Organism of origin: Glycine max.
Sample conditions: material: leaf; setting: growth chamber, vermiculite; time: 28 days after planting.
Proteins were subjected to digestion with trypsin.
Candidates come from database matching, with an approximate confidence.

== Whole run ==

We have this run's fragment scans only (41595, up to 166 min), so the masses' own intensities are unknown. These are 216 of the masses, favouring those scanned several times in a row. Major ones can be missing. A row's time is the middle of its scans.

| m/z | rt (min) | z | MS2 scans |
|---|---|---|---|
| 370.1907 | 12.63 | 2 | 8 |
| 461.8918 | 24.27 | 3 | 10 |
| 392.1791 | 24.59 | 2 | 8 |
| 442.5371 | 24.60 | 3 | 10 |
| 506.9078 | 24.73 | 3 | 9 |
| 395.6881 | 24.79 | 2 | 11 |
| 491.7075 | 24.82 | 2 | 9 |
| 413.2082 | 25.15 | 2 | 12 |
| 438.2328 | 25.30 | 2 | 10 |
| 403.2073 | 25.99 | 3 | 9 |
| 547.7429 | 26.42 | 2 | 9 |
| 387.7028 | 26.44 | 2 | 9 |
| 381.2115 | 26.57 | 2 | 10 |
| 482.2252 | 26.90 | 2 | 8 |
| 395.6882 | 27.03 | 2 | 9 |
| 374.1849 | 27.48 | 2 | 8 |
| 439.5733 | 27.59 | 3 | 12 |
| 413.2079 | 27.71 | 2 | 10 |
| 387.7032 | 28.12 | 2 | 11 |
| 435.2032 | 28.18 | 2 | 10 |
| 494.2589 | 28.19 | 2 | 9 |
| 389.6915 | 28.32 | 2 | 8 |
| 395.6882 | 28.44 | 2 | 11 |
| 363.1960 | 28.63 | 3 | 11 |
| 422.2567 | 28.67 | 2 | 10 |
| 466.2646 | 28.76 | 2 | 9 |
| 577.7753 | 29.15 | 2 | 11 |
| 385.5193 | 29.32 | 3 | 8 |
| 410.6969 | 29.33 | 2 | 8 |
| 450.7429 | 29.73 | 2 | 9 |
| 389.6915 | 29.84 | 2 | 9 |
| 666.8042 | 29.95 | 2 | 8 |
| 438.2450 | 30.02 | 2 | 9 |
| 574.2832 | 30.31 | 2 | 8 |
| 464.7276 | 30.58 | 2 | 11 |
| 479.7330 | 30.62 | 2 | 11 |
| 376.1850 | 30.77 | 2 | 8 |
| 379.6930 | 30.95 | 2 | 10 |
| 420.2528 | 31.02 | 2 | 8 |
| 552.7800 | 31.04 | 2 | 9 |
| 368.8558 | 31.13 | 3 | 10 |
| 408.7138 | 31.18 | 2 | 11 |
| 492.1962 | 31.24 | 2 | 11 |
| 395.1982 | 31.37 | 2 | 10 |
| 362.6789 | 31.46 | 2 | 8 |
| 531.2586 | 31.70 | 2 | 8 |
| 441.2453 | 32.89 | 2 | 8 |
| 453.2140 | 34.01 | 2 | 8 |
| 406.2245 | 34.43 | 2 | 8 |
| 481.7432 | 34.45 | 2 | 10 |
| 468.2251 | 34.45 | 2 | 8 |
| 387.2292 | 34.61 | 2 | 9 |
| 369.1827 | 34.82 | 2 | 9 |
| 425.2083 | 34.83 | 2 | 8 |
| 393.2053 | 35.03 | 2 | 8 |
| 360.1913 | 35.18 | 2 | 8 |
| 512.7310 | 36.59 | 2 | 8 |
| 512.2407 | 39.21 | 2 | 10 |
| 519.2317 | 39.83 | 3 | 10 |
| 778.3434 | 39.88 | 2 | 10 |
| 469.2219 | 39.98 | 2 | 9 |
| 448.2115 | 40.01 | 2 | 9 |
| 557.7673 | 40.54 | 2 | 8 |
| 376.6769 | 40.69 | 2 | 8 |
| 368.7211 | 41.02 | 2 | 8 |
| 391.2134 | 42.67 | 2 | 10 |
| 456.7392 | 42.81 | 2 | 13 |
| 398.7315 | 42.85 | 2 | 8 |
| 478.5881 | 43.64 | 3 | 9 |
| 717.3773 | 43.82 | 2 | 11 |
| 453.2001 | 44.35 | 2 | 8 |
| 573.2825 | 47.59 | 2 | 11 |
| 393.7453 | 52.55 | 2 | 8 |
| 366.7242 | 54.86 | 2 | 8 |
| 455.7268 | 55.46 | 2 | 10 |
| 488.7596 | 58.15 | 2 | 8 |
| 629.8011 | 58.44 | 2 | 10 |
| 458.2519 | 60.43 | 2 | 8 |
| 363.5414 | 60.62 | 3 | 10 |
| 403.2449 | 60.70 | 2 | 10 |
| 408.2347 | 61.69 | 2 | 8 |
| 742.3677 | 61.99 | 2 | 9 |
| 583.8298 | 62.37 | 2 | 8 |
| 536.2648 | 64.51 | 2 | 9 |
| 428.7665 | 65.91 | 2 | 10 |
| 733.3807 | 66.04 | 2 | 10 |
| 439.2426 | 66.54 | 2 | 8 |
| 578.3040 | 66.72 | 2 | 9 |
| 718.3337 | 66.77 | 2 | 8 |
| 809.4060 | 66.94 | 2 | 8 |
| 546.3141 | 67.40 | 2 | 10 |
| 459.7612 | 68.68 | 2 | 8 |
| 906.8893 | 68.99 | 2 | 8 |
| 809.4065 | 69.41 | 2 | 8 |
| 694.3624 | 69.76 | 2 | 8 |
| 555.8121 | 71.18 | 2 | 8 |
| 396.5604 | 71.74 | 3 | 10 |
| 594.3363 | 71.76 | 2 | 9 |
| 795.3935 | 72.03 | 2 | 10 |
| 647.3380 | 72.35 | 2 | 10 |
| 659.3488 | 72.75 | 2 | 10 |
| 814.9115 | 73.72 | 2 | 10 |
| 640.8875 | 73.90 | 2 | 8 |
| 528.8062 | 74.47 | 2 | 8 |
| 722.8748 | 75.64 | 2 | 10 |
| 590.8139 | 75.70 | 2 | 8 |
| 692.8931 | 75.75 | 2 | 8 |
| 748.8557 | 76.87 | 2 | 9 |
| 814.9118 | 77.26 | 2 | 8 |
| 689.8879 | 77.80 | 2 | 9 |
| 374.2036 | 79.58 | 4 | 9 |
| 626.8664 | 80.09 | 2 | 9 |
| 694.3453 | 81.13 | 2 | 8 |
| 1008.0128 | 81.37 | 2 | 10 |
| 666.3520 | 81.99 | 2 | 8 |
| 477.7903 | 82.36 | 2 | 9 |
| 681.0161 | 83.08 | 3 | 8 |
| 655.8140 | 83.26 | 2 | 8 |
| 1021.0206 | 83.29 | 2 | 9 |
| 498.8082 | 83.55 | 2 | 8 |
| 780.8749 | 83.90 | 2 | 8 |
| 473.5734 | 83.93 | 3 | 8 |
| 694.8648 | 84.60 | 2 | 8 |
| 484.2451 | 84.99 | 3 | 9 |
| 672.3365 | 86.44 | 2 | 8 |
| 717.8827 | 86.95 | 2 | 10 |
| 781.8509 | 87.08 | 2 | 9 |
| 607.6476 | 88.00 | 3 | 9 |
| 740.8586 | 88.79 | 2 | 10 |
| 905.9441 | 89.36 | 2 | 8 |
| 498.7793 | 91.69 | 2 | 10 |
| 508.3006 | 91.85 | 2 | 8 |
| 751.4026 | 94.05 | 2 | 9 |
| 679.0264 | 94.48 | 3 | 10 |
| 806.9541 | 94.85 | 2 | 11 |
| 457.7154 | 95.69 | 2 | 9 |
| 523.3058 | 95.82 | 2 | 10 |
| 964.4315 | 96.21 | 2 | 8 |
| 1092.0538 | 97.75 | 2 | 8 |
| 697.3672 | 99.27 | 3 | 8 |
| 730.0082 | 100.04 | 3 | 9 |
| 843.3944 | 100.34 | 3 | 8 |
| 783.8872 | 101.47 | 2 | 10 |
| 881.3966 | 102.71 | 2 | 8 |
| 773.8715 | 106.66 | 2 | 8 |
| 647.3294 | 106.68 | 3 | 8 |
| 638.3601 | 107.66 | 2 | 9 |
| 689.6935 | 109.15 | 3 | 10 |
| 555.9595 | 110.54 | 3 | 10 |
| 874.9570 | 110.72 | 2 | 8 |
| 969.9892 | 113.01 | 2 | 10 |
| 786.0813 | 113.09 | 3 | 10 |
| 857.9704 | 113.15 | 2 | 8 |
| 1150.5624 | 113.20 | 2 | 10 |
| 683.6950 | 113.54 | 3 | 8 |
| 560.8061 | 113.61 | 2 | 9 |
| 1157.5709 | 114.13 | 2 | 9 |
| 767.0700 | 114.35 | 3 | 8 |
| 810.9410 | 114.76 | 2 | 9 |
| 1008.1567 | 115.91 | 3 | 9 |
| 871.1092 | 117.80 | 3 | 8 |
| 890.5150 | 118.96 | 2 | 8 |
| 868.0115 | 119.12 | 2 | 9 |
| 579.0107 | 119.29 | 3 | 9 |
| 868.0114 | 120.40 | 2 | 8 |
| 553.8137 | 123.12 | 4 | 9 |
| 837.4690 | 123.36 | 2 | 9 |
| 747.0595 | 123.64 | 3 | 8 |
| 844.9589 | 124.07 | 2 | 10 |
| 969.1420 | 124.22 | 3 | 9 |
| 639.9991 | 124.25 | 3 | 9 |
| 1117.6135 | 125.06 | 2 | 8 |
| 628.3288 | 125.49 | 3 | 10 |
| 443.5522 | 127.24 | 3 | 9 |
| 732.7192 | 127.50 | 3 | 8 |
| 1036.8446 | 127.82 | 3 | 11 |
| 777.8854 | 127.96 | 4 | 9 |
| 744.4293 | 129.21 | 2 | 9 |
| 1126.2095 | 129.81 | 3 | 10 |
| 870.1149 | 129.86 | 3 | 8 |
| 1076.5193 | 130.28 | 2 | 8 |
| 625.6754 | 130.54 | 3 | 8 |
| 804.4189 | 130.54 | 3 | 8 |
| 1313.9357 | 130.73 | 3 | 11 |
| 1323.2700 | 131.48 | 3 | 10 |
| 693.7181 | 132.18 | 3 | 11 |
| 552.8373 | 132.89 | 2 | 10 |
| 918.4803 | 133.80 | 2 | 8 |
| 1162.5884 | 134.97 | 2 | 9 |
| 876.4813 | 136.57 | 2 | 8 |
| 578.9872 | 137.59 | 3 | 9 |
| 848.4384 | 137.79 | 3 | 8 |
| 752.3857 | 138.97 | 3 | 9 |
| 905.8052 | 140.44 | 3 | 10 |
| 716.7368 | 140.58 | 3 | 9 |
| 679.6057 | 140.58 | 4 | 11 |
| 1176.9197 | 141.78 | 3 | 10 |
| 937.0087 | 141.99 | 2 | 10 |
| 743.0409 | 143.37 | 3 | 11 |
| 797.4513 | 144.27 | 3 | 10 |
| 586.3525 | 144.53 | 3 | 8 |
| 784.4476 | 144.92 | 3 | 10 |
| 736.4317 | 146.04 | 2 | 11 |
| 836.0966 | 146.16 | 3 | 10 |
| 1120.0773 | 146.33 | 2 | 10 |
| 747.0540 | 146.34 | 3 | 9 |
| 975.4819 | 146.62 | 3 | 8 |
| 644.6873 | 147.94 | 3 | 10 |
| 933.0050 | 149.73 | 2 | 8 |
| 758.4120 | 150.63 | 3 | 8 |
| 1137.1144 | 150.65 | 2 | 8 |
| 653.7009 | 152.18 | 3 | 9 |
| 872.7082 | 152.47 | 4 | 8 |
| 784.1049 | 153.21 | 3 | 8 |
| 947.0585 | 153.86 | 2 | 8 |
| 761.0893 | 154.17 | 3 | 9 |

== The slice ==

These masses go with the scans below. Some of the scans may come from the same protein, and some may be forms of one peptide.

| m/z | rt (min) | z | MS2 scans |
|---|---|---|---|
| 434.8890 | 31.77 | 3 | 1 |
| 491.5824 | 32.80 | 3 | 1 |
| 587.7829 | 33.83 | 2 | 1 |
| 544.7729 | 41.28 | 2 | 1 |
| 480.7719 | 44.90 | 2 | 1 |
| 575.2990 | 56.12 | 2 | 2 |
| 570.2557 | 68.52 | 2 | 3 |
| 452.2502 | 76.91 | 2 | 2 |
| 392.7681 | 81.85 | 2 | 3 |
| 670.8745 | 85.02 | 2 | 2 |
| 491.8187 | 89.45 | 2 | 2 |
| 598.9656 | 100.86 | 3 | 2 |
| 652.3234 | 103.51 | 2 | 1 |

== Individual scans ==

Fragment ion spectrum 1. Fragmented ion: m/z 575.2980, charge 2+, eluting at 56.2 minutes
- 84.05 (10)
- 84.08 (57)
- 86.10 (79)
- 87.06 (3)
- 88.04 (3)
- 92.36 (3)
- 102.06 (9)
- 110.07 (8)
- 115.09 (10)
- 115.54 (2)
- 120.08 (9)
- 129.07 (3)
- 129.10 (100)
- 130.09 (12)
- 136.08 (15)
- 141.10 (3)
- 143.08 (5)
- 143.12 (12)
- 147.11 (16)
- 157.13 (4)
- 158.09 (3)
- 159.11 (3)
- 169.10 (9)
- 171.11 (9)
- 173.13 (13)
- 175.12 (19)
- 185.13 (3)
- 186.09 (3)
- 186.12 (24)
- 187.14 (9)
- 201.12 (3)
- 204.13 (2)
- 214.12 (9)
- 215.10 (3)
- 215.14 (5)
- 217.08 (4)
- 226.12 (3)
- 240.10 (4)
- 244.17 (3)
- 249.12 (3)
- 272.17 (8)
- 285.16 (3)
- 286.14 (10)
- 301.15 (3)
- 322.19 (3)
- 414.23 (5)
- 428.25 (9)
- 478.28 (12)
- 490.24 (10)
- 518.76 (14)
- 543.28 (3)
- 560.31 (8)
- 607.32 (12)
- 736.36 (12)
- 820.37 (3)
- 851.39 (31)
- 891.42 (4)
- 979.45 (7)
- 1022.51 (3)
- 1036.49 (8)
Peak labels:
* 84.05 = imm. E-H2O
* 84.08 = imm. K-NH3
* 86.10 = imm. L/I
* 88.04 = imm. D
* 102.06 = imm. E
* 120.08 = imm. F
* 143.12 = a_2
* 158.09 = y_1-NH3
* 171.11 = b_2
* 175.12 = y_1
* 286.14 = int EGV
* 301.15 = int GKD
* 322.19 = y_2
* 414.23 = b_4
* 478.28 = y_4
* 490.24 = y_8(2+)
* 518.76 = y_9(2+)
* 543.28 = b_5
* 607.32 = y_5
* 736.36 = y_6
* 851.39 = y_7
* 1036.49 = y_9
First choice: LGKDEEGVFR
Assignment confidence: confident, 99%
Close rivals: none in contention
Protein: BAHD acyltransferase DCR (LOC100818158, I1L341)

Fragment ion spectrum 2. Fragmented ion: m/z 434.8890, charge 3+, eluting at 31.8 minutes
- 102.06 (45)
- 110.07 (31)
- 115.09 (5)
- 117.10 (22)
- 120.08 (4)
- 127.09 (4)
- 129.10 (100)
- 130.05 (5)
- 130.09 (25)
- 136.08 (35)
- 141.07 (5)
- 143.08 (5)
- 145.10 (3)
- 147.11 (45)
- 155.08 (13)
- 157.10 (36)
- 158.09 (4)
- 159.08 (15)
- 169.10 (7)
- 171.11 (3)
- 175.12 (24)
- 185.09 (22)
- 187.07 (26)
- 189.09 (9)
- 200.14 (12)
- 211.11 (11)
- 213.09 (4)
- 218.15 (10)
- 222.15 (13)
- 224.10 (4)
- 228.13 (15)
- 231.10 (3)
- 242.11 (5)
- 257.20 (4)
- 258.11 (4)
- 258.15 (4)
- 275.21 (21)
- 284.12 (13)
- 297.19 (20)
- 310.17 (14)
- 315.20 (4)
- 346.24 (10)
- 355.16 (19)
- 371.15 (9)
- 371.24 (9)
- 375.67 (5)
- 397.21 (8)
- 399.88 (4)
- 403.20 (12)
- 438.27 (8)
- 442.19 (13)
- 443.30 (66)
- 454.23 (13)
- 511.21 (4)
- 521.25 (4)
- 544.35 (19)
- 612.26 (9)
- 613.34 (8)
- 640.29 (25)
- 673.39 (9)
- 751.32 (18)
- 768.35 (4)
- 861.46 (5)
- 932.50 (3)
Peak labels:
* 102.06 = imm. E
* 129.10 = y_1-H2O
* 130.09 = y_1-NH3
* 147.11 = y_1
* 157.10 = a_2
* 185.09 = b_2
* 222.15 = y_4(2+)
* 224.10 = b_3-H2O
* 242.11 = b_3
* 257.20 = y_2-H2O
* 258.11 = int GEA
* 275.21 = y_2
* 284.12 = int PGE
* 297.19 = int PAK
* 346.24 = y_3
* 355.16 = int PGEA
* 371.15 = b_4
* 442.19 = b_5
* 443.30 = y_4
* 511.21 = b_6-H2O
* 544.35 = y_5
* 612.26 = b_7-H2O
* 673.39 = y_6
* 861.46 = y_8
* 932.50 = y_9
First choice: SPGEASTETPAKK
Assignment confidence: confident, 99%
Close rivals: none in contention
Protein: DEK-C domain-containing protein (LOC100813123, I1KC06)

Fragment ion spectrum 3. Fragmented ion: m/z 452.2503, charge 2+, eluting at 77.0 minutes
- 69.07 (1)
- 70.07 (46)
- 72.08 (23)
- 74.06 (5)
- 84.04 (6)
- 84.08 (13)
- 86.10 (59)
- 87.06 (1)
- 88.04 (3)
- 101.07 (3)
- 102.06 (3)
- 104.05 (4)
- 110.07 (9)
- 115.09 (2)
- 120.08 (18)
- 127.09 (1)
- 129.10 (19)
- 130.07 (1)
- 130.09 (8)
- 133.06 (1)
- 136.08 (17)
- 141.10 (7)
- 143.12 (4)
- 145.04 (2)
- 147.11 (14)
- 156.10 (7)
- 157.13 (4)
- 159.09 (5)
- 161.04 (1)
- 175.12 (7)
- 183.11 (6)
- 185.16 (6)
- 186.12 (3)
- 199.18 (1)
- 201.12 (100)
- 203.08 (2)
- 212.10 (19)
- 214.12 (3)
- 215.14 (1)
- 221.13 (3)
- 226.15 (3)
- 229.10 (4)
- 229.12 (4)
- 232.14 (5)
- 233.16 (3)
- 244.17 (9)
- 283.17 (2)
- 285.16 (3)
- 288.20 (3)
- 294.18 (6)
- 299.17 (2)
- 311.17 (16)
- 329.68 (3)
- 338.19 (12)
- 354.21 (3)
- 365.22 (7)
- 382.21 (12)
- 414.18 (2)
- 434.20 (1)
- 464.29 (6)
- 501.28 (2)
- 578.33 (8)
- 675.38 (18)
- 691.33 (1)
Peak labels:
* 70.07 = imm. P
* 72.08 = imm. V
* 84.08 = imm. K-NH3
* 86.10 = imm. L/I
* 87.06 = imm. N
* 88.04 = a_1
* 120.08 = imm. F
* 129.10 = y_1-H2O
* 130.09 = y_1-NH3
* 147.11 = y_1
* 186.12 = int NV-CO
* 201.12 = a_2
* 212.10 = int PN
* 214.12 = int NV
* 229.12 = b_2
* 285.16 = int NVA
* 294.18 = y_2
* 311.17 = int PNV
* 329.68 = y_6-NH3(2+)
* 338.19 = y_6(2+)
* 365.22 = y_3
* 382.21 = int PNVA
* 464.29 = y_4
* 578.33 = y_5
* 675.38 = y_6
First choice: DIPNVAFK
Assignment confidence: confident, 99%
Close rivals: none in contention
Protein: DEK-C domain-containing protein (LOC100813123, I1KC06)

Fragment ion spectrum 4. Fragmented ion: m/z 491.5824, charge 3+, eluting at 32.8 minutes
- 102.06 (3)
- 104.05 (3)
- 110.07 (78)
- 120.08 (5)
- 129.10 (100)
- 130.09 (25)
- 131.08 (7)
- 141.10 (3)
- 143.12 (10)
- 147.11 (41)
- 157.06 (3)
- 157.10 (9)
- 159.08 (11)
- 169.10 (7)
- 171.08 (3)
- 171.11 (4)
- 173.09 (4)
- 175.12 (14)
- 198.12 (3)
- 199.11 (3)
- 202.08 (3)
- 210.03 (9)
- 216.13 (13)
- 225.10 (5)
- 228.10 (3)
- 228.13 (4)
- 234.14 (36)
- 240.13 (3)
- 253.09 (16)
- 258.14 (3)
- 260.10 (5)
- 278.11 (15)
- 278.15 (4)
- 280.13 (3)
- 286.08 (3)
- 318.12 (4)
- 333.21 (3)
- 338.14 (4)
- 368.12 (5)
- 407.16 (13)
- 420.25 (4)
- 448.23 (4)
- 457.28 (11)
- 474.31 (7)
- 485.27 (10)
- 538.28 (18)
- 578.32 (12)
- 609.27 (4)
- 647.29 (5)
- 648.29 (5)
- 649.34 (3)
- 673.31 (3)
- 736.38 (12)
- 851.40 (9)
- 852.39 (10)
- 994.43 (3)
Peak labels:
* 102.06 = imm. E
* 110.07 = imm. H
* 129.10 = y_1-H2O
* 130.09 = y_1-NH3
* 131.08 = int SA-CO
* 143.12 = int VA-CO
* 147.11 = y_1
* 157.10 = int GV
* 159.08 = int SA
* 169.10 = b_2-NH3
* 171.11 = int VA
* 216.13 = y_2-H2O
* 225.10 = int HD-CO
* 228.13 = int GVA
* 234.14 = y_2
* 240.13 = int ASV-H2O
* 253.09 = int HD
* 258.14 = int ASV
* 333.21 = y_3
* 338.14 = int AEH
* 420.25 = y_4
* 457.28 = a_5
* 485.27 = b_5
* 578.32 = y_6
* 649.34 = y_7
* 736.38 = y_8
* 851.40 = y_9
First choice: KGVAEHDSASASVSK
Assignment confidence: confident, 99%
Close rivals: none in contention
Protein: DEK-C domain-containing protein (LOC100813123, I1KC06)

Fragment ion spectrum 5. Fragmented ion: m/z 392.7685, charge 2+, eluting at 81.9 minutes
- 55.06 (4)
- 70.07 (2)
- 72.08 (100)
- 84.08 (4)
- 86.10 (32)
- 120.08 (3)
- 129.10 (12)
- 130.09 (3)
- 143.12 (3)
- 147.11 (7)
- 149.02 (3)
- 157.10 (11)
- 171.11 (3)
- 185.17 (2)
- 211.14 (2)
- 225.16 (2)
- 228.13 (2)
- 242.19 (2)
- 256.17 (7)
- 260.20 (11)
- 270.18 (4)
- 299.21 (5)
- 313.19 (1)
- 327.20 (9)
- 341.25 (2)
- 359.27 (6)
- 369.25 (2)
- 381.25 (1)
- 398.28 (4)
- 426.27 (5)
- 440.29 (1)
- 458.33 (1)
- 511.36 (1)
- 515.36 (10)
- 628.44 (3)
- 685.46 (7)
Peak labels:
* 72.08 = imm. V
* 84.08 = imm. K-NH3
* 86.10 = imm. L/I
* 129.10 = a_2
* 130.09 = y_1-NH3
* 143.12 = int GL-CO
* 147.11 = y_1
* 157.10 = b_2
* 171.11 = int GL
* 228.13 = int GLG
* 242.19 = a_3
* 256.17 = int GVV
* 260.20 = y_2
* 270.18 = b_3
* 299.21 = a_4
* 327.20 = b_4
* 341.25 = y_3-H2O
* 359.27 = y_3
* 369.25 = int LGVV
* 398.28 = a_5
* 426.27 = b_5
* 458.33 = y_4
* 515.36 = y_5
* 628.44 = y_6
* 685.46 = y_7
First choice: VGLGVVLK
Assignment confidence: confident, 99%
Close rivals: none in contention
Protein: BAHD acyltransferase DCR (LOC100818158, I1L341)

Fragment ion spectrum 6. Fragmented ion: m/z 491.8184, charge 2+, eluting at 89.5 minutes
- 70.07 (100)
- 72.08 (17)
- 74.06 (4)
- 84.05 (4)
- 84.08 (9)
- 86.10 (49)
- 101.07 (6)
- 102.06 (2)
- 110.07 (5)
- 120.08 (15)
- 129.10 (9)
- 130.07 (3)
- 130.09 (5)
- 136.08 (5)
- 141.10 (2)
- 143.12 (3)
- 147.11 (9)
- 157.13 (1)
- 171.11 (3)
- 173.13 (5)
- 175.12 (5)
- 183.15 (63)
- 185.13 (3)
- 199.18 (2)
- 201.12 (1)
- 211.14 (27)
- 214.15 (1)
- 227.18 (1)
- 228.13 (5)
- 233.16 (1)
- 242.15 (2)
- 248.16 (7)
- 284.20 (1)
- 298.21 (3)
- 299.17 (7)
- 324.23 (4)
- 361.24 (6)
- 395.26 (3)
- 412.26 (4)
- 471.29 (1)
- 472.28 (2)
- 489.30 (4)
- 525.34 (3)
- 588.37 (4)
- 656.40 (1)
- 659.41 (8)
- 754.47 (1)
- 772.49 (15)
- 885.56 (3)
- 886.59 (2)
Peak labels:
* 70.07 = imm. P
* 72.08 = imm. V
* 74.06 = imm. T
* 84.05 = imm. Q-NH3
* 84.08 = imm. K-NH3
* 86.10 = imm. L/I
* 101.07 = imm. Q
* 129.10 = y_1-H2O
* 130.09 = y_1-NH3
* 143.12 = int AV-CO
* 147.11 = y_1
* 157.13 = int LA-CO
* 171.11 = int AV
* 183.15 = a_2
* 185.13 = int LA
* 199.18 = int LL-CO
* 211.14 = b_2
* 214.15 = int QL-CO
* 227.18 = int LL
* 228.13 = int VQ
* 242.15 = int QL
* 248.16 = y_2
* 284.20 = int LAV
* 298.21 = int LLA
* 299.17 = int AVQ
* 324.23 = b_3
* 361.24 = y_3
* 395.26 = b_4
* 412.26 = int LAVQ
* 471.29 = y_4-H2O
* 472.28 = y_4-NH3
* 489.30 = y_4
* 588.37 = y_5
* 659.41 = y_6
* 772.49 = y_7
First choice: PLLAVQLTK
Assignment confidence: confident, 99%
Close rivals: none in contention
Protein: BAHD acyltransferase DCR (LOC100818158, I1L341)

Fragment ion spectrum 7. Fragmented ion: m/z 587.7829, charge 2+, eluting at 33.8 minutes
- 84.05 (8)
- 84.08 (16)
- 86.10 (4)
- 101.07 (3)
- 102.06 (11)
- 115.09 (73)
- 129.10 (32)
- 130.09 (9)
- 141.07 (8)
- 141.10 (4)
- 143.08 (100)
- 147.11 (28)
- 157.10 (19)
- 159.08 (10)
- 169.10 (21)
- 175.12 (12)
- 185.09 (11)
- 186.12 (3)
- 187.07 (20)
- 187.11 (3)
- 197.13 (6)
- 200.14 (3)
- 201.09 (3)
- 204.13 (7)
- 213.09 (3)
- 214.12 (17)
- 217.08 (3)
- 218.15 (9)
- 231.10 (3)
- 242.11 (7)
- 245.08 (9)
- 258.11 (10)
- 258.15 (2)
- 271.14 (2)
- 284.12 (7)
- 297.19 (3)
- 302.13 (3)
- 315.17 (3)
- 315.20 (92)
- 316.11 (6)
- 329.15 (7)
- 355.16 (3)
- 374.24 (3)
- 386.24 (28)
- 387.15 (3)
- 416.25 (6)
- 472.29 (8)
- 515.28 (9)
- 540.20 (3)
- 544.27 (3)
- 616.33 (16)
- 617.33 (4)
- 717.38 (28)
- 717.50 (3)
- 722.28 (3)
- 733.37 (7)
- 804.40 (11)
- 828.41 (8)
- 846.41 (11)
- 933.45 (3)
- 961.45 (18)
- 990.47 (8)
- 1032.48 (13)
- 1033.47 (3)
Relative to scan 2, the neutral mass is about 128.09 Da lighter. Shared peaks include that scan's b_2, b_3 and y_1. Moved by the same mass: that scan's y_3 to 218.15 (y_2 here), y_4 to 315.20 (y_3 here), y_5 to 416.25 (y_4 here), y_8 to 733.37 (y_7 here), y_9 to 804.40 (y_8 here).
Peak labels:
* 84.05 = imm. E-H2O
* 84.08 = imm. K-NH3
* 102.06 = imm. E
* 129.10 = y_1-H2O
* 130.09 = y_1-NH3
* 147.11 = y_1
* 157.10 = a_2
* 185.09 = b_2
* 200.14 = y_2-H2O
* 214.12 = a_3
* 218.15 = y_2
* 242.11 = b_3
* 258.11 = int GEA
* 284.12 = int PGE
* 297.19 = y_3-H2O
* 315.20 = y_3
* 355.16 = int PGEA
* 416.25 = y_4
* 544.27 = y_11(2+)
* 733.37 = y_7
* 804.40 = y_8
* 933.45 = y_9
* 990.47 = y_10
First choice: SPGEASTETPAK
Assignment confidence: confident, 99%
Close rivals: none in contention
Protein: DEK-C domain-containing protein (LOC100813123, I1KC06)

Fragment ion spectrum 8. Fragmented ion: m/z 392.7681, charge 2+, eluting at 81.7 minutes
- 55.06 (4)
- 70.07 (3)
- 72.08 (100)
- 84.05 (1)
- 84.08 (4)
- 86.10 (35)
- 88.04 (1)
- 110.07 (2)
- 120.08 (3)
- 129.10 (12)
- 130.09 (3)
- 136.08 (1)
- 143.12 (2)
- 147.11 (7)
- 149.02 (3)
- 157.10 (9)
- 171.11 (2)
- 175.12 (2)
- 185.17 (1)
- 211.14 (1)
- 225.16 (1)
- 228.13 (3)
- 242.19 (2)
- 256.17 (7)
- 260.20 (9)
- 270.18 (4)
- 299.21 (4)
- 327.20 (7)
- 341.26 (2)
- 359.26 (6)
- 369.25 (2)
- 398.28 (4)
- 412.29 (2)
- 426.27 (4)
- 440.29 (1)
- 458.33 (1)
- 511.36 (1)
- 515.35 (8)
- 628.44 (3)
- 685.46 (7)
Same precursor as scan 5 and at about the same time. Shared peaks include that scan's b_5, y_1, y_2, y_3, y_4, y_5, y_6 and y_7.
Peak labels:
* 72.08 = imm. V
* 84.08 = imm. K-NH3
* 86.10 = imm. L/I
* 129.10 = a_2
* 130.09 = y_1-NH3
* 143.12 = int GL-CO
* 147.11 = y_1
* 157.10 = b_2
* 171.11 = int GL
* 228.13 = int GLG
* 242.19 = a_3
* 256.17 = int GVV
* 260.20 = y_2
* 270.18 = b_3
* 299.21 = a_4
* 327.20 = b_4
* 341.26 = y_3-H2O
* 359.26 = y_3
* 369.25 = int LGVV
* 398.28 = a_5
* 426.27 = b_5
* 458.33 = y_4
* 515.35 = y_5
* 628.44 = y_6
* 685.46 = y_7
First choice: VGLGVVLK
Assignment confidence: confident, 99%
Close rivals: none in contention
Protein: BAHD acyltransferase DCR (LOC100818158, I1L341)

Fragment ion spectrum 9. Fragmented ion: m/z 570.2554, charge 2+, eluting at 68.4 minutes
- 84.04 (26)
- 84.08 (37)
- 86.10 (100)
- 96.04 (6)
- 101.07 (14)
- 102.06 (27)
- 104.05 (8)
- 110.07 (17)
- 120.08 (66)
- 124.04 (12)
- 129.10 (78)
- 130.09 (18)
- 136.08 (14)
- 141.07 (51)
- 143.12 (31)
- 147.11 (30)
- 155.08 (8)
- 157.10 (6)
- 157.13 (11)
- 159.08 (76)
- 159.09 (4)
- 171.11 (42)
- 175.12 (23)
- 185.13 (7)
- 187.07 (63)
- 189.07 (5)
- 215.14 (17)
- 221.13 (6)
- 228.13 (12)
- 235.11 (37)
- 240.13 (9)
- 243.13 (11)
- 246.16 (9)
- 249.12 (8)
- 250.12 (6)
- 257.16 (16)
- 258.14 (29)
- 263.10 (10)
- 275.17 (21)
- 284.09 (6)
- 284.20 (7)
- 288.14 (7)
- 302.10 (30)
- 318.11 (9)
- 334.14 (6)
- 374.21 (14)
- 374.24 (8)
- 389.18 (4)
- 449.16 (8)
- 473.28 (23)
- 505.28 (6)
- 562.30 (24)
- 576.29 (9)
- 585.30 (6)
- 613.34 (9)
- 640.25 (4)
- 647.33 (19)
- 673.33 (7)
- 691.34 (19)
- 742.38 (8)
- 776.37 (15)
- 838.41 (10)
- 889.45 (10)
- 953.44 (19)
Peak labels:
* 84.04 = imm. E-H2O
* 84.08 = imm. K-NH3
* 101.07 = imm. Q
* 102.06 = imm. E
* 104.05 = imm. M
* 120.08 = imm. F
* 129.10 = y_1-H2O
* 130.09 = y_1-NH3
* 147.11 = y_1
* 159.08 = a_2
* 187.07 = b_2
* 257.16 = y_2-H2O
* 258.14 = y_2-NH3
* 275.17 = y_2
* 284.09 = b_3-H2O
* 288.14 = int GMV
* 302.10 = b_3
* 318.11 = int EGM
* 334.14 = int FEG
* 374.24 = y_3
* 449.16 = b_4
* 505.28 = y_4
* 562.30 = y_5
* 673.33 = y_6-H2O
* 691.34 = y_6
* 838.41 = y_7
* 953.44 = y_8
First choice: GEDFEGMVQK
Assignment confidence: confident, 99%
Close rivals: none in contention
Protein: BAHD acyltransferase DCR (LOC100818158, I1L341)

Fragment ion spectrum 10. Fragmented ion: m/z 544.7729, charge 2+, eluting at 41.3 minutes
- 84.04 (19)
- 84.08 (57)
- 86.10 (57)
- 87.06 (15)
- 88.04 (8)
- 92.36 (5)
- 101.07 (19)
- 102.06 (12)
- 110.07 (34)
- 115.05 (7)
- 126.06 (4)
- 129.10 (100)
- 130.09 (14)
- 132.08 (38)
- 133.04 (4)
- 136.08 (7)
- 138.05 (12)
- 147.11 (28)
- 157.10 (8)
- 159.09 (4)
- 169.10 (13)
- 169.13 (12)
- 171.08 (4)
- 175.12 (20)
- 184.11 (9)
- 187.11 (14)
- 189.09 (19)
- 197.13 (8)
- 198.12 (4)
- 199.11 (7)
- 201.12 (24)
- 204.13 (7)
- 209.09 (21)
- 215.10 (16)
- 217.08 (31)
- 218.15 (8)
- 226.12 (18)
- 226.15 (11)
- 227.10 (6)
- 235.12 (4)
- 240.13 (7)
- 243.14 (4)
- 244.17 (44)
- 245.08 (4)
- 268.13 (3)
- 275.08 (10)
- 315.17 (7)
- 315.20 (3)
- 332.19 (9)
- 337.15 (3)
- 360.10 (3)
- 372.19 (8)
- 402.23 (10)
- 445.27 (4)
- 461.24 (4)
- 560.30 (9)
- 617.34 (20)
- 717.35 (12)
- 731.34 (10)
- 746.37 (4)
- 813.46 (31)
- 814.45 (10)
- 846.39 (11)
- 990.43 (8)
Peak labels:
* 84.04 = imm. E-H2O
* 84.08 = imm. K-NH3
* 87.06 = a_1
* 102.06 = imm. E
* 129.10 = y_1-H2O
* 130.09 = y_1-NH3
* 147.11 = y_1
* 159.09 = imm. W
* 226.12 = b_2-NH3
* 226.15 = y_2-H2O
* 243.14 = b_2
* 244.17 = y_2
* 315.20 = y_3
* 372.19 = b_3
* 402.23 = y_4
* 717.35 = y_6
* 846.39 = y_7
First choice: NKEWESAPK
Assignment confidence: confident, 99%
Close rivals: none in contention
Protein: BAHD acyltransferase DCR (LOC100818158, I1L341)

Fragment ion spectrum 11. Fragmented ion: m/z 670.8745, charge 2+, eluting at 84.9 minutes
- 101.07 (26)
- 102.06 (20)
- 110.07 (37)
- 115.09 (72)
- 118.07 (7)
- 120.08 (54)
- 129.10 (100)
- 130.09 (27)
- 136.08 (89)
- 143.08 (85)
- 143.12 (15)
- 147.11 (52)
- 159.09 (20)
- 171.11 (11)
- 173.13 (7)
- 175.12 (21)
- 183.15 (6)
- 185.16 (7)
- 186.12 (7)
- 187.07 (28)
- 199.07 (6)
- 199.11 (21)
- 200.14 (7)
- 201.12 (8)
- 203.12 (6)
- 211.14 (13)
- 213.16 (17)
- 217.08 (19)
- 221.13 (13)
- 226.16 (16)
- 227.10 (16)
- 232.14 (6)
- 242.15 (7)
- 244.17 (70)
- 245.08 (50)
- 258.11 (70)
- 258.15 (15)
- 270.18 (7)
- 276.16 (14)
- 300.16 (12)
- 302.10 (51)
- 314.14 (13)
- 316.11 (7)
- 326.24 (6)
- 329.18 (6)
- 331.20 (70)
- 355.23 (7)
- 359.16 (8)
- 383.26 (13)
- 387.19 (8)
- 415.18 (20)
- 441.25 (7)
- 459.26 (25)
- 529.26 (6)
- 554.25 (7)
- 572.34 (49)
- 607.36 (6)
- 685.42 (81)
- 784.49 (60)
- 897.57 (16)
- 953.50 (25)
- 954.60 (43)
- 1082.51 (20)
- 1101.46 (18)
Peak labels:
* 101.07 = imm. Q
* 102.06 = imm. E
* 115.09 = a_2
* 129.10 = y_1-H2O
* 130.09 = y_1-NH3
* 143.08 = b_2
* 143.12 = int GL-CO
* 147.11 = y_1
* 171.11 = int GL
* 185.16 = int LV-CO
* 187.07 = int AD
* 213.16 = int LV
* 217.08 = int DE-CO
* 226.16 = y_2-H2O
* 242.15 = int IQ
* 244.17 = y_2
* 245.08 = int DE
* 258.11 = b_3
* 270.18 = int GLV
* 300.16 = int EGL
* 302.10 = int DEG
* 316.11 = int ADE
* 326.24 = int LVI
* 329.18 = int IQS
* 331.20 = y_3
* 355.23 = int IIQ
* 383.26 = int GLVI
* 415.18 = int DEGL
* 441.25 = y_4-H2O
* 459.26 = y_4
* 572.34 = y_5
* 685.42 = y_6
* 784.49 = y_7
* 897.57 = y_8
* 954.60 = y_9
First choice: AADEGLVIIQSPK
Assignment confidence: confident, 99%
Close rivals: none in contention
Protein: Lipoyl-binding domain-containing protein (LOC100782296, I1M5S0)

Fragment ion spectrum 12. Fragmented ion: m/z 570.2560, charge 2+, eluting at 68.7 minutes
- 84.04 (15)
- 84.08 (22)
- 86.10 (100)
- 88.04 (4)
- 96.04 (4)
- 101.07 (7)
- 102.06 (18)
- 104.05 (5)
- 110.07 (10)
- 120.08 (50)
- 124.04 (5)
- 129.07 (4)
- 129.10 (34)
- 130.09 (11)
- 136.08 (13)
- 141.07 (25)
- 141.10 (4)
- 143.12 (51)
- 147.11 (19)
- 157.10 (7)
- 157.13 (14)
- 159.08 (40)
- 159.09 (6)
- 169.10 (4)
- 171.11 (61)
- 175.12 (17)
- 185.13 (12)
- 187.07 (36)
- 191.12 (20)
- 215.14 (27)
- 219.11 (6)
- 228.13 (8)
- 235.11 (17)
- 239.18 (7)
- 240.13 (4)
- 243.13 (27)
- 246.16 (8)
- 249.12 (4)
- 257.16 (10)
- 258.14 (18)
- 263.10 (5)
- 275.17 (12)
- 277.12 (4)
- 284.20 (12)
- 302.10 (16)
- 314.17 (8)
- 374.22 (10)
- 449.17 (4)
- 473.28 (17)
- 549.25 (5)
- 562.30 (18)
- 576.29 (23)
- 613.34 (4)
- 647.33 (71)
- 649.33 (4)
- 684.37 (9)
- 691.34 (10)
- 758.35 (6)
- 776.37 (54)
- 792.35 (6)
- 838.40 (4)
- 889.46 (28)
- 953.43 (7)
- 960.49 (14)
Same precursor as scan 9 and at about the same time. Recurring here: scan 9's b_2, b_3, b_4, y_1, y_2, y_5, y_6 and y_7.
Peak labels:
* 84.04 = imm. E-H2O
* 84.08 = imm. K-NH3
* 88.04 = imm. D
* 101.07 = imm. Q
* 102.06 = imm. E
* 104.05 = imm. M
* 120.08 = imm. F
* 129.10 = y_1-H2O
* 130.09 = y_1-NH3
* 147.11 = y_1
* 159.08 = a_2
* 187.07 = b_2
* 257.16 = y_2-H2O
* 258.14 = y_2-NH3
* 275.17 = y_2
* 302.10 = b_3
* 449.17 = b_4
* 562.30 = y_5
* 691.34 = y_6
* 838.40 = y_7
First choice: GEDFEGMVQK
Assignment confidence: confident, 99%
Close rivals: none in contention
Protein: BAHD acyltransferase DCR (LOC100818158, I1L341)

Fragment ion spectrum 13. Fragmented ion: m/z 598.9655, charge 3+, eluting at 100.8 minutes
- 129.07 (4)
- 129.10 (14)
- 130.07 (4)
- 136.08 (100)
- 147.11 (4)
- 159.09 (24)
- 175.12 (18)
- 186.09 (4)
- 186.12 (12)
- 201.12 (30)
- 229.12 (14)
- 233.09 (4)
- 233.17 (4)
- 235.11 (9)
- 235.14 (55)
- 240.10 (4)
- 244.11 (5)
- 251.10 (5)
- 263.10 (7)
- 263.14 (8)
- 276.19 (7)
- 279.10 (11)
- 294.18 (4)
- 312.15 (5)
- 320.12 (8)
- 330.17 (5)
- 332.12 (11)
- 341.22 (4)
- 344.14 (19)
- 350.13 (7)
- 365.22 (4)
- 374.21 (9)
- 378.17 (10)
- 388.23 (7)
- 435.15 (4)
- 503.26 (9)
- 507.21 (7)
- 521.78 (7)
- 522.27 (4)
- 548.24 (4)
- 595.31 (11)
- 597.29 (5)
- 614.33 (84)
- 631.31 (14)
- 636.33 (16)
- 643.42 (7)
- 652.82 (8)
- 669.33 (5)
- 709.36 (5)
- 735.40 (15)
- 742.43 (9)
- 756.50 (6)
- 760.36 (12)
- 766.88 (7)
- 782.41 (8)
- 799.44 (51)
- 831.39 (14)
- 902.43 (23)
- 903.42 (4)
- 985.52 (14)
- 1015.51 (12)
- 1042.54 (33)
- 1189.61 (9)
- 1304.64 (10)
Peak labels:
* 136.08 = imm. Y
* 159.09 = imm. W
* 175.12 = y_1
* 186.12 = int GK
* 201.12 = int DI-CO
* 229.12 = int DI
* 235.11 = int DF-CO
* 235.14 = a_2
* 244.11 = int GW
* 251.10 = int YD-CO
* 263.10 = int DF
* 263.14 = b_2
* 279.10 = int YD
* 320.12 = int DFG
* 344.14 = int DID
* 378.17 = b_3
* 388.23 = y_3
* 507.21 = int YDID
* 521.78 = y_9(2+)
* 595.31 = y_10(2+)
* 597.29 = y_5-NH3
* 614.33 = y_5
* 652.82 = y_11(2+)
* 709.36 = y_12(2+)
* 766.88 = y_13(2+)
* 782.41 = y_7-NH3
* 799.44 = y_7
* 985.52 = y_8
* 1042.54 = y_9
* 1189.61 = y_10
* 1304.64 = y_11
First choice: VYDIDFGWGKPENVR
Assignment confidence: confident, 99%
Close rivals: none in contention
Protein: BAHD acyltransferase DCR (LOC100818158, I1L341)
Looks chimeric with: GQGGIQQLLAAEQEAQR, charge 3, m/z 599.65; its peaks: b_2 186.09, y_3 374.21, y_4 503.26, y_5 631.31, b_7 669.33, y_6 760.36, y_7 831.39, y_8 902.43, y_9 1015.51

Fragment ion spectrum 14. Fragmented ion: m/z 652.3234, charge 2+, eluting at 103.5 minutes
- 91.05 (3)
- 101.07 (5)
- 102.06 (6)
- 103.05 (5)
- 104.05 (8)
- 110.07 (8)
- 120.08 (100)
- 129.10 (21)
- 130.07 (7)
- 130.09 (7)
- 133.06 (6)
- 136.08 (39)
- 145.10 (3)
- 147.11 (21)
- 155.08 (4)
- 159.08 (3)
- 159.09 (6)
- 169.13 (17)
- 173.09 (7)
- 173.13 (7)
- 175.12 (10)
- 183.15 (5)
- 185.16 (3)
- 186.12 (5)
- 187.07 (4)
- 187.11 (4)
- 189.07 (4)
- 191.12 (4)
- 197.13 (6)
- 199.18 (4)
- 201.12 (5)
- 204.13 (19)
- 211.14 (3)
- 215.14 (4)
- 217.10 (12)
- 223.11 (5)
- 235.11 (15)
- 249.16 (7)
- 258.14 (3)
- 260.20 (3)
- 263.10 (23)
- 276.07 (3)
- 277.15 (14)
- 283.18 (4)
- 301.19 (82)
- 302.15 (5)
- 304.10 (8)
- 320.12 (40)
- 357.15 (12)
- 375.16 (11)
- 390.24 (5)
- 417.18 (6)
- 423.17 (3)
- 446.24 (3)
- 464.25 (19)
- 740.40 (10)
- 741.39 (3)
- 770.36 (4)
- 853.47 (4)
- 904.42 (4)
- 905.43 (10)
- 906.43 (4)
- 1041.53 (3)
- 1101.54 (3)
Peak labels:
* 104.05 = imm. M
* 120.08 = imm. F
* 129.10 = y_1-H2O
* 130.09 = y_1-NH3
* 136.08 = imm. Y
* 147.11 = y_1
* 155.08 = int PG
* 186.12 = y_2-H2O
* 187.11 = y_2-NH3
* 189.07 = int GM
* 204.13 = y_2
* 235.11 = a_2
* 249.16 = int IY-CO
* 263.10 = b_2
* 277.15 = int IY
* 283.18 = y_3-H2O
* 301.19 = y_3
* 302.15 = int GMI
* 304.10 = int DGM
* 320.12 = b_3
* 390.24 = int IYL
* 417.18 = int DGMI
* 446.24 = y_4-H2O
* 464.25 = y_4
* 740.40 = y_6
* 853.47 = y_7
First choice: FDGMIYLYPGK
Assignment confidence: confident, 99%
Close rivals: none in contention
Protein: BAHD acyltransferase DCR (LOC100818158, I1L341)

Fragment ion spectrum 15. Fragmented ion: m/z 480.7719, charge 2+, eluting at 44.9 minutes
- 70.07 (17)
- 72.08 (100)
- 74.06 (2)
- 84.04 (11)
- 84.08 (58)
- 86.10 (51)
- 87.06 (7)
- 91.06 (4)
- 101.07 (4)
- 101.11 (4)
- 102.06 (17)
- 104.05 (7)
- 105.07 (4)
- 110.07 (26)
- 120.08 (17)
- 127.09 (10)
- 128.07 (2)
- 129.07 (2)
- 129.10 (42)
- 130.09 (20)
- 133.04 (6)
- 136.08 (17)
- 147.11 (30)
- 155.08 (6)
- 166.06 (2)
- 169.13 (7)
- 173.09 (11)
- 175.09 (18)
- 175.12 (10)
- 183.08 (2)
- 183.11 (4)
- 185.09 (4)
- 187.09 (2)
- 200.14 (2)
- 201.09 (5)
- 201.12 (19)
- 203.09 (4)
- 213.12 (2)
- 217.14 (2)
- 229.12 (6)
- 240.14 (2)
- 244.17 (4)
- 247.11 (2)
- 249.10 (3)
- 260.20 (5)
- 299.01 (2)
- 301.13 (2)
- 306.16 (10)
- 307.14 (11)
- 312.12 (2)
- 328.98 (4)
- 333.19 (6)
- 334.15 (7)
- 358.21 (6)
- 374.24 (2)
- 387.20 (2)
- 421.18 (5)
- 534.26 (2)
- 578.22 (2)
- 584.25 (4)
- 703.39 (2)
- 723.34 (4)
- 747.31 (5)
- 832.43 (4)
Peak labels:
* 84.04 = imm. E-H2O
* 84.08 = imm. K-NH3
* 86.10 = imm. L/I
* 87.06 = imm. N
* 101.11 = a_1
* 102.06 = imm. E
* 129.10 = y_1-H2O
* 130.09 = y_1-NH3
* 147.11 = y_1
* 240.14 = b_2-H2O
* 244.17 = y_4(2+)
* 260.20 = y_2
* 374.24 = y_3
* 703.39 = y_6
* 832.43 = y_7
First choice: KEESLNLK
Assignment confidence: confident, 99%
Close rivals: none in contention
Protein: BAHD acyltransferase DCR (LOC100818158, I1L341)

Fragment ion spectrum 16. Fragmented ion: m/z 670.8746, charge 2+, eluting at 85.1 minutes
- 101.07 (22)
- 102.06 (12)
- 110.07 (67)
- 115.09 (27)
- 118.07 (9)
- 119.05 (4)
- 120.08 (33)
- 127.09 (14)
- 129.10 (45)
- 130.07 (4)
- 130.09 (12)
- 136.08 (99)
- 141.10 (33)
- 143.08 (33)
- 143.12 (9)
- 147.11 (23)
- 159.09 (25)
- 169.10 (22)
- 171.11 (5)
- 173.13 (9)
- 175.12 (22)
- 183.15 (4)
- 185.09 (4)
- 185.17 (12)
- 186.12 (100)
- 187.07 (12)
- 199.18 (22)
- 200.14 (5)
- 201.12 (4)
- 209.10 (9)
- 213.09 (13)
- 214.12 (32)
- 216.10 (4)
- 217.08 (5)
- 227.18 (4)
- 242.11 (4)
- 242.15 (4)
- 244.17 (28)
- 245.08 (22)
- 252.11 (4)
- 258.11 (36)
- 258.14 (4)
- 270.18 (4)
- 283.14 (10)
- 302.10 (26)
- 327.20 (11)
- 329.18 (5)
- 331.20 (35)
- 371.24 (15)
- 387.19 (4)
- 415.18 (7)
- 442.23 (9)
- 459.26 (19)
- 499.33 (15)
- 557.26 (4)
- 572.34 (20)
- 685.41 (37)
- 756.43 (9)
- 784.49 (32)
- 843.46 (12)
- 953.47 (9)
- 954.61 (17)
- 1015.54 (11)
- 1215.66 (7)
Same precursor as scan 11 and at about the same time. Shared peaks include that scan's b_3, y_1, y_2, y_3, y_4, y_5, y_7 and y_9.
Peak labels:
* 101.07 = imm. Q
* 102.06 = imm. E
* 115.09 = a_2
* 129.10 = y_1-H2O
* 130.09 = y_1-NH3
* 143.08 = b_2
* 147.11 = y_1
* 244.17 = y_2
* 258.11 = b_3
* 270.18 = int GLV
* 302.10 = int DEG
* 329.18 = int IQS
* 331.20 = y_3
* 415.18 = int DEGL
* 442.23 = y_4-NH3
* 459.26 = y_4
* 557.26 = b_6
* 572.34 = y_5
* 784.49 = y_7
* 954.61 = y_9
First choice: AADEGLVIIQSPK
Assignment confidence: confident, 99%
Close rivals: none in contention
Protein: Lipoyl-binding domain-containing protein (LOC100782296, I1M5S0)

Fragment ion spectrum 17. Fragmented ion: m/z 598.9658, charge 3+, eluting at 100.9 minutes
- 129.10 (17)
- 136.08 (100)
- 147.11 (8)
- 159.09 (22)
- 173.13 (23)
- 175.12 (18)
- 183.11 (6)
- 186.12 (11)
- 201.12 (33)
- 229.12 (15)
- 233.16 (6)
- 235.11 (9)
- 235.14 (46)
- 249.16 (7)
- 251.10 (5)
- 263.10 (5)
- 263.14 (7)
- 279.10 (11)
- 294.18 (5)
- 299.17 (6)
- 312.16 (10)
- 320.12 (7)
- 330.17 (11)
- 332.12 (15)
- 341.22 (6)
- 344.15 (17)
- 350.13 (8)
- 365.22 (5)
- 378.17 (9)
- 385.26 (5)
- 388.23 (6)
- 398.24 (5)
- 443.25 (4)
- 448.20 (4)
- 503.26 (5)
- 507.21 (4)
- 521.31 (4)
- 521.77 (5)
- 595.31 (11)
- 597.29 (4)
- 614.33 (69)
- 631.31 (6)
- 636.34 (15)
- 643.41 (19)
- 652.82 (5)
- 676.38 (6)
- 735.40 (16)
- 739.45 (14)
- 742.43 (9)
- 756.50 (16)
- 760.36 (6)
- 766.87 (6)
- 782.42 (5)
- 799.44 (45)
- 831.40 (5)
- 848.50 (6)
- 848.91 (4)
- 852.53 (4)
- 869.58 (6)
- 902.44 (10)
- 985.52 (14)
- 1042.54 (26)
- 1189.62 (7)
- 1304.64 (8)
The same precursor as scan 13 and at about the same time. The peaks in common include scan 13's y_8, y_9, y_9(2+), y_10, y_10(2+), y_11, y_11(2+) and y_13(2+).
Peak labels:
* 136.08 = imm. Y
* 159.09 = imm. W
* 175.12 = y_1
* 186.12 = int GK
* 201.12 = int DI-CO
* 229.12 = int DI
* 235.11 = int DF-CO
* 235.14 = a_2
* 251.10 = int YD-CO
* 263.10 = int DF
* 263.14 = b_2
* 279.10 = int YD
* 320.12 = int DFG
* 344.15 = int DID
* 378.17 = b_3
* 388.23 = y_3
* 448.20 = int FGWG
* 507.21 = int YDID
* 521.77 = y_9(2+)
* 595.31 = y_10(2+)
* 597.29 = y_5-NH3
* 614.33 = y_5
* 652.82 = y_11(2+)
* 742.43 = y_6
* 766.87 = y_13(2+)
* 782.42 = y_7-NH3
* 799.44 = y_7
* 985.52 = y_8
* 1042.54 = y_9
* 1189.62 = y_10
* 1304.64 = y_11
First choice: VYDIDFGWGKPENVR
Assignment confidence: confident, 99%
Close rivals: none in contention
Protein: BAHD acyltransferase DCR (LOC100818158, I1L341)
Looks chimeric with: GQGGIQQLLAAEQEAQR, charge 3, m/z 599.65; its peaks: y_4 503.26, y_5 631.31, y_6 760.36, y_7 831.40, y_8 902.44

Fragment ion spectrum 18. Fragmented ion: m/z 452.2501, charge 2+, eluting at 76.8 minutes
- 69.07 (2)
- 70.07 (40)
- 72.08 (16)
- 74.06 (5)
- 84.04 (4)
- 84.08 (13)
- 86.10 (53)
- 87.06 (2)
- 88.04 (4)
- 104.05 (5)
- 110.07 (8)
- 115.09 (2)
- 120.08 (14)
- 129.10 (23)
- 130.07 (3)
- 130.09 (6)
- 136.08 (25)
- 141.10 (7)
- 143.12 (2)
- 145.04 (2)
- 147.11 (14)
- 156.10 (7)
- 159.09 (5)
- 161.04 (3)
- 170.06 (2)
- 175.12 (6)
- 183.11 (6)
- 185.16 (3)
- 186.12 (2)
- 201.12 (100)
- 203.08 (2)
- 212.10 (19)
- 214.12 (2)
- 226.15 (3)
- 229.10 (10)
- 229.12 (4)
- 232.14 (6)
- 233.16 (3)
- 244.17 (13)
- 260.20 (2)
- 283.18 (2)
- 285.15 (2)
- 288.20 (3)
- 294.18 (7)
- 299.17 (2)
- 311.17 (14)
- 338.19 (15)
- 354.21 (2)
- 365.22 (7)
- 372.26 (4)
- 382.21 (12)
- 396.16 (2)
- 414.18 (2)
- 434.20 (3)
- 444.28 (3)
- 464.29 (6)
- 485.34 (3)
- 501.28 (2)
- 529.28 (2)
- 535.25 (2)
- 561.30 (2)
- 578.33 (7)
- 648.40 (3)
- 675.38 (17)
Same precursor as scan 3 and at about the same time. Recurring here: scan 3's b_2, y_1, y_2, y_3, y_4, y_5, y_6 and y_6(2+).
Peak labels:
* 70.07 = imm. P
* 72.08 = imm. V
* 84.08 = imm. K-NH3
* 86.10 = imm. L/I
* 87.06 = imm. N
* 88.04 = a_1
* 120.08 = imm. F
* 129.10 = y_1-H2O
* 130.09 = y_1-NH3
* 147.11 = y_1
* 186.12 = int NV-CO
* 201.12 = a_2
* 212.10 = int PN
* 214.12 = int NV
* 229.12 = b_2
* 285.15 = int NVA
* 294.18 = y_2
* 311.17 = int PNV
* 338.19 = y_6(2+)
* 365.22 = y_3
* 382.21 = int PNVA
* 464.29 = y_4
* 529.28 = int PNVAF
* 561.30 = y_5-NH3
* 578.33 = y_5
* 675.38 = y_6
First choice: DIPNVAFK
Assignment confidence: confident, 99%
Close rivals: none in contention
Protein: DEK-C domain-containing protein (LOC100813123, I1KC06)

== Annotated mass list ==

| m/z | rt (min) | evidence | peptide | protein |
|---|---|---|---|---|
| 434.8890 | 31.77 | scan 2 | SPGEASTETPAKK | DEK-C domain-containing protein (I1KC06) |
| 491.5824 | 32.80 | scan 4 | KGVAEHDSASASVSK | DEK-C domain-containing protein (I1KC06) |
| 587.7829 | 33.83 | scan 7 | SPGEASTETPAK | DEK-C domain-containing protein (I1KC06) |
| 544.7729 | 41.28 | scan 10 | NKEWESAPK | BAHD acyltransferase DCR (I1L341) |
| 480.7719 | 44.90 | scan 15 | KEESLNLK | BAHD acyltransferase DCR (I1L341) |
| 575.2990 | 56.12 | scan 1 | LGKDEEGVFR | BAHD acyltransferase DCR (I1L341) |
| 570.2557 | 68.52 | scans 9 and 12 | GEDFEGMVQK | BAHD acyltransferase DCR (I1L341) |
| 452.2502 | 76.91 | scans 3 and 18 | DIPNVAFK | DEK-C domain-containing protein (I1KC06) |
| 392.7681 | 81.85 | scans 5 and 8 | VGLGVVLK | BAHD acyltransferase DCR (I1L341) |
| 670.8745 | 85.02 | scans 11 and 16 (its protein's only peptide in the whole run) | AADEGLVIIQSPK | Lipoyl-binding domain-containing protein (I1M5S0) (rests on one peptide) |
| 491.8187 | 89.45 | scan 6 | PLLAVQLTK | BAHD acyltransferase DCR (I1L341) |
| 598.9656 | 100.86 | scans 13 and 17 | VYDIDFGWGKPENVR | BAHD acyltransferase DCR (I1L341) |
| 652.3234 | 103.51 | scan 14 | FDGMIYLYPGK | BAHD acyltransferase DCR (I1L341) |

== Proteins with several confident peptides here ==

- Scans 1, 5, 6, 8, 9, 10, 12, 13, 14, 15 and 17: 8 peptides of BAHD acyltransferase DCR (LOC100818158, I1L341). These scans cover residues 8-15, 56-65, 68-75, 84-93, 148-156, 357-365, 387-401 and 408-418 of its 448 residues.
- Scans 2, 3, 4, 7 and 18: 4 peptides of DEK-C domain-containing protein (LOC100813123, I1KC06). These scans cover residues 157-164, 285-297 and 403-417 of its 549 residues.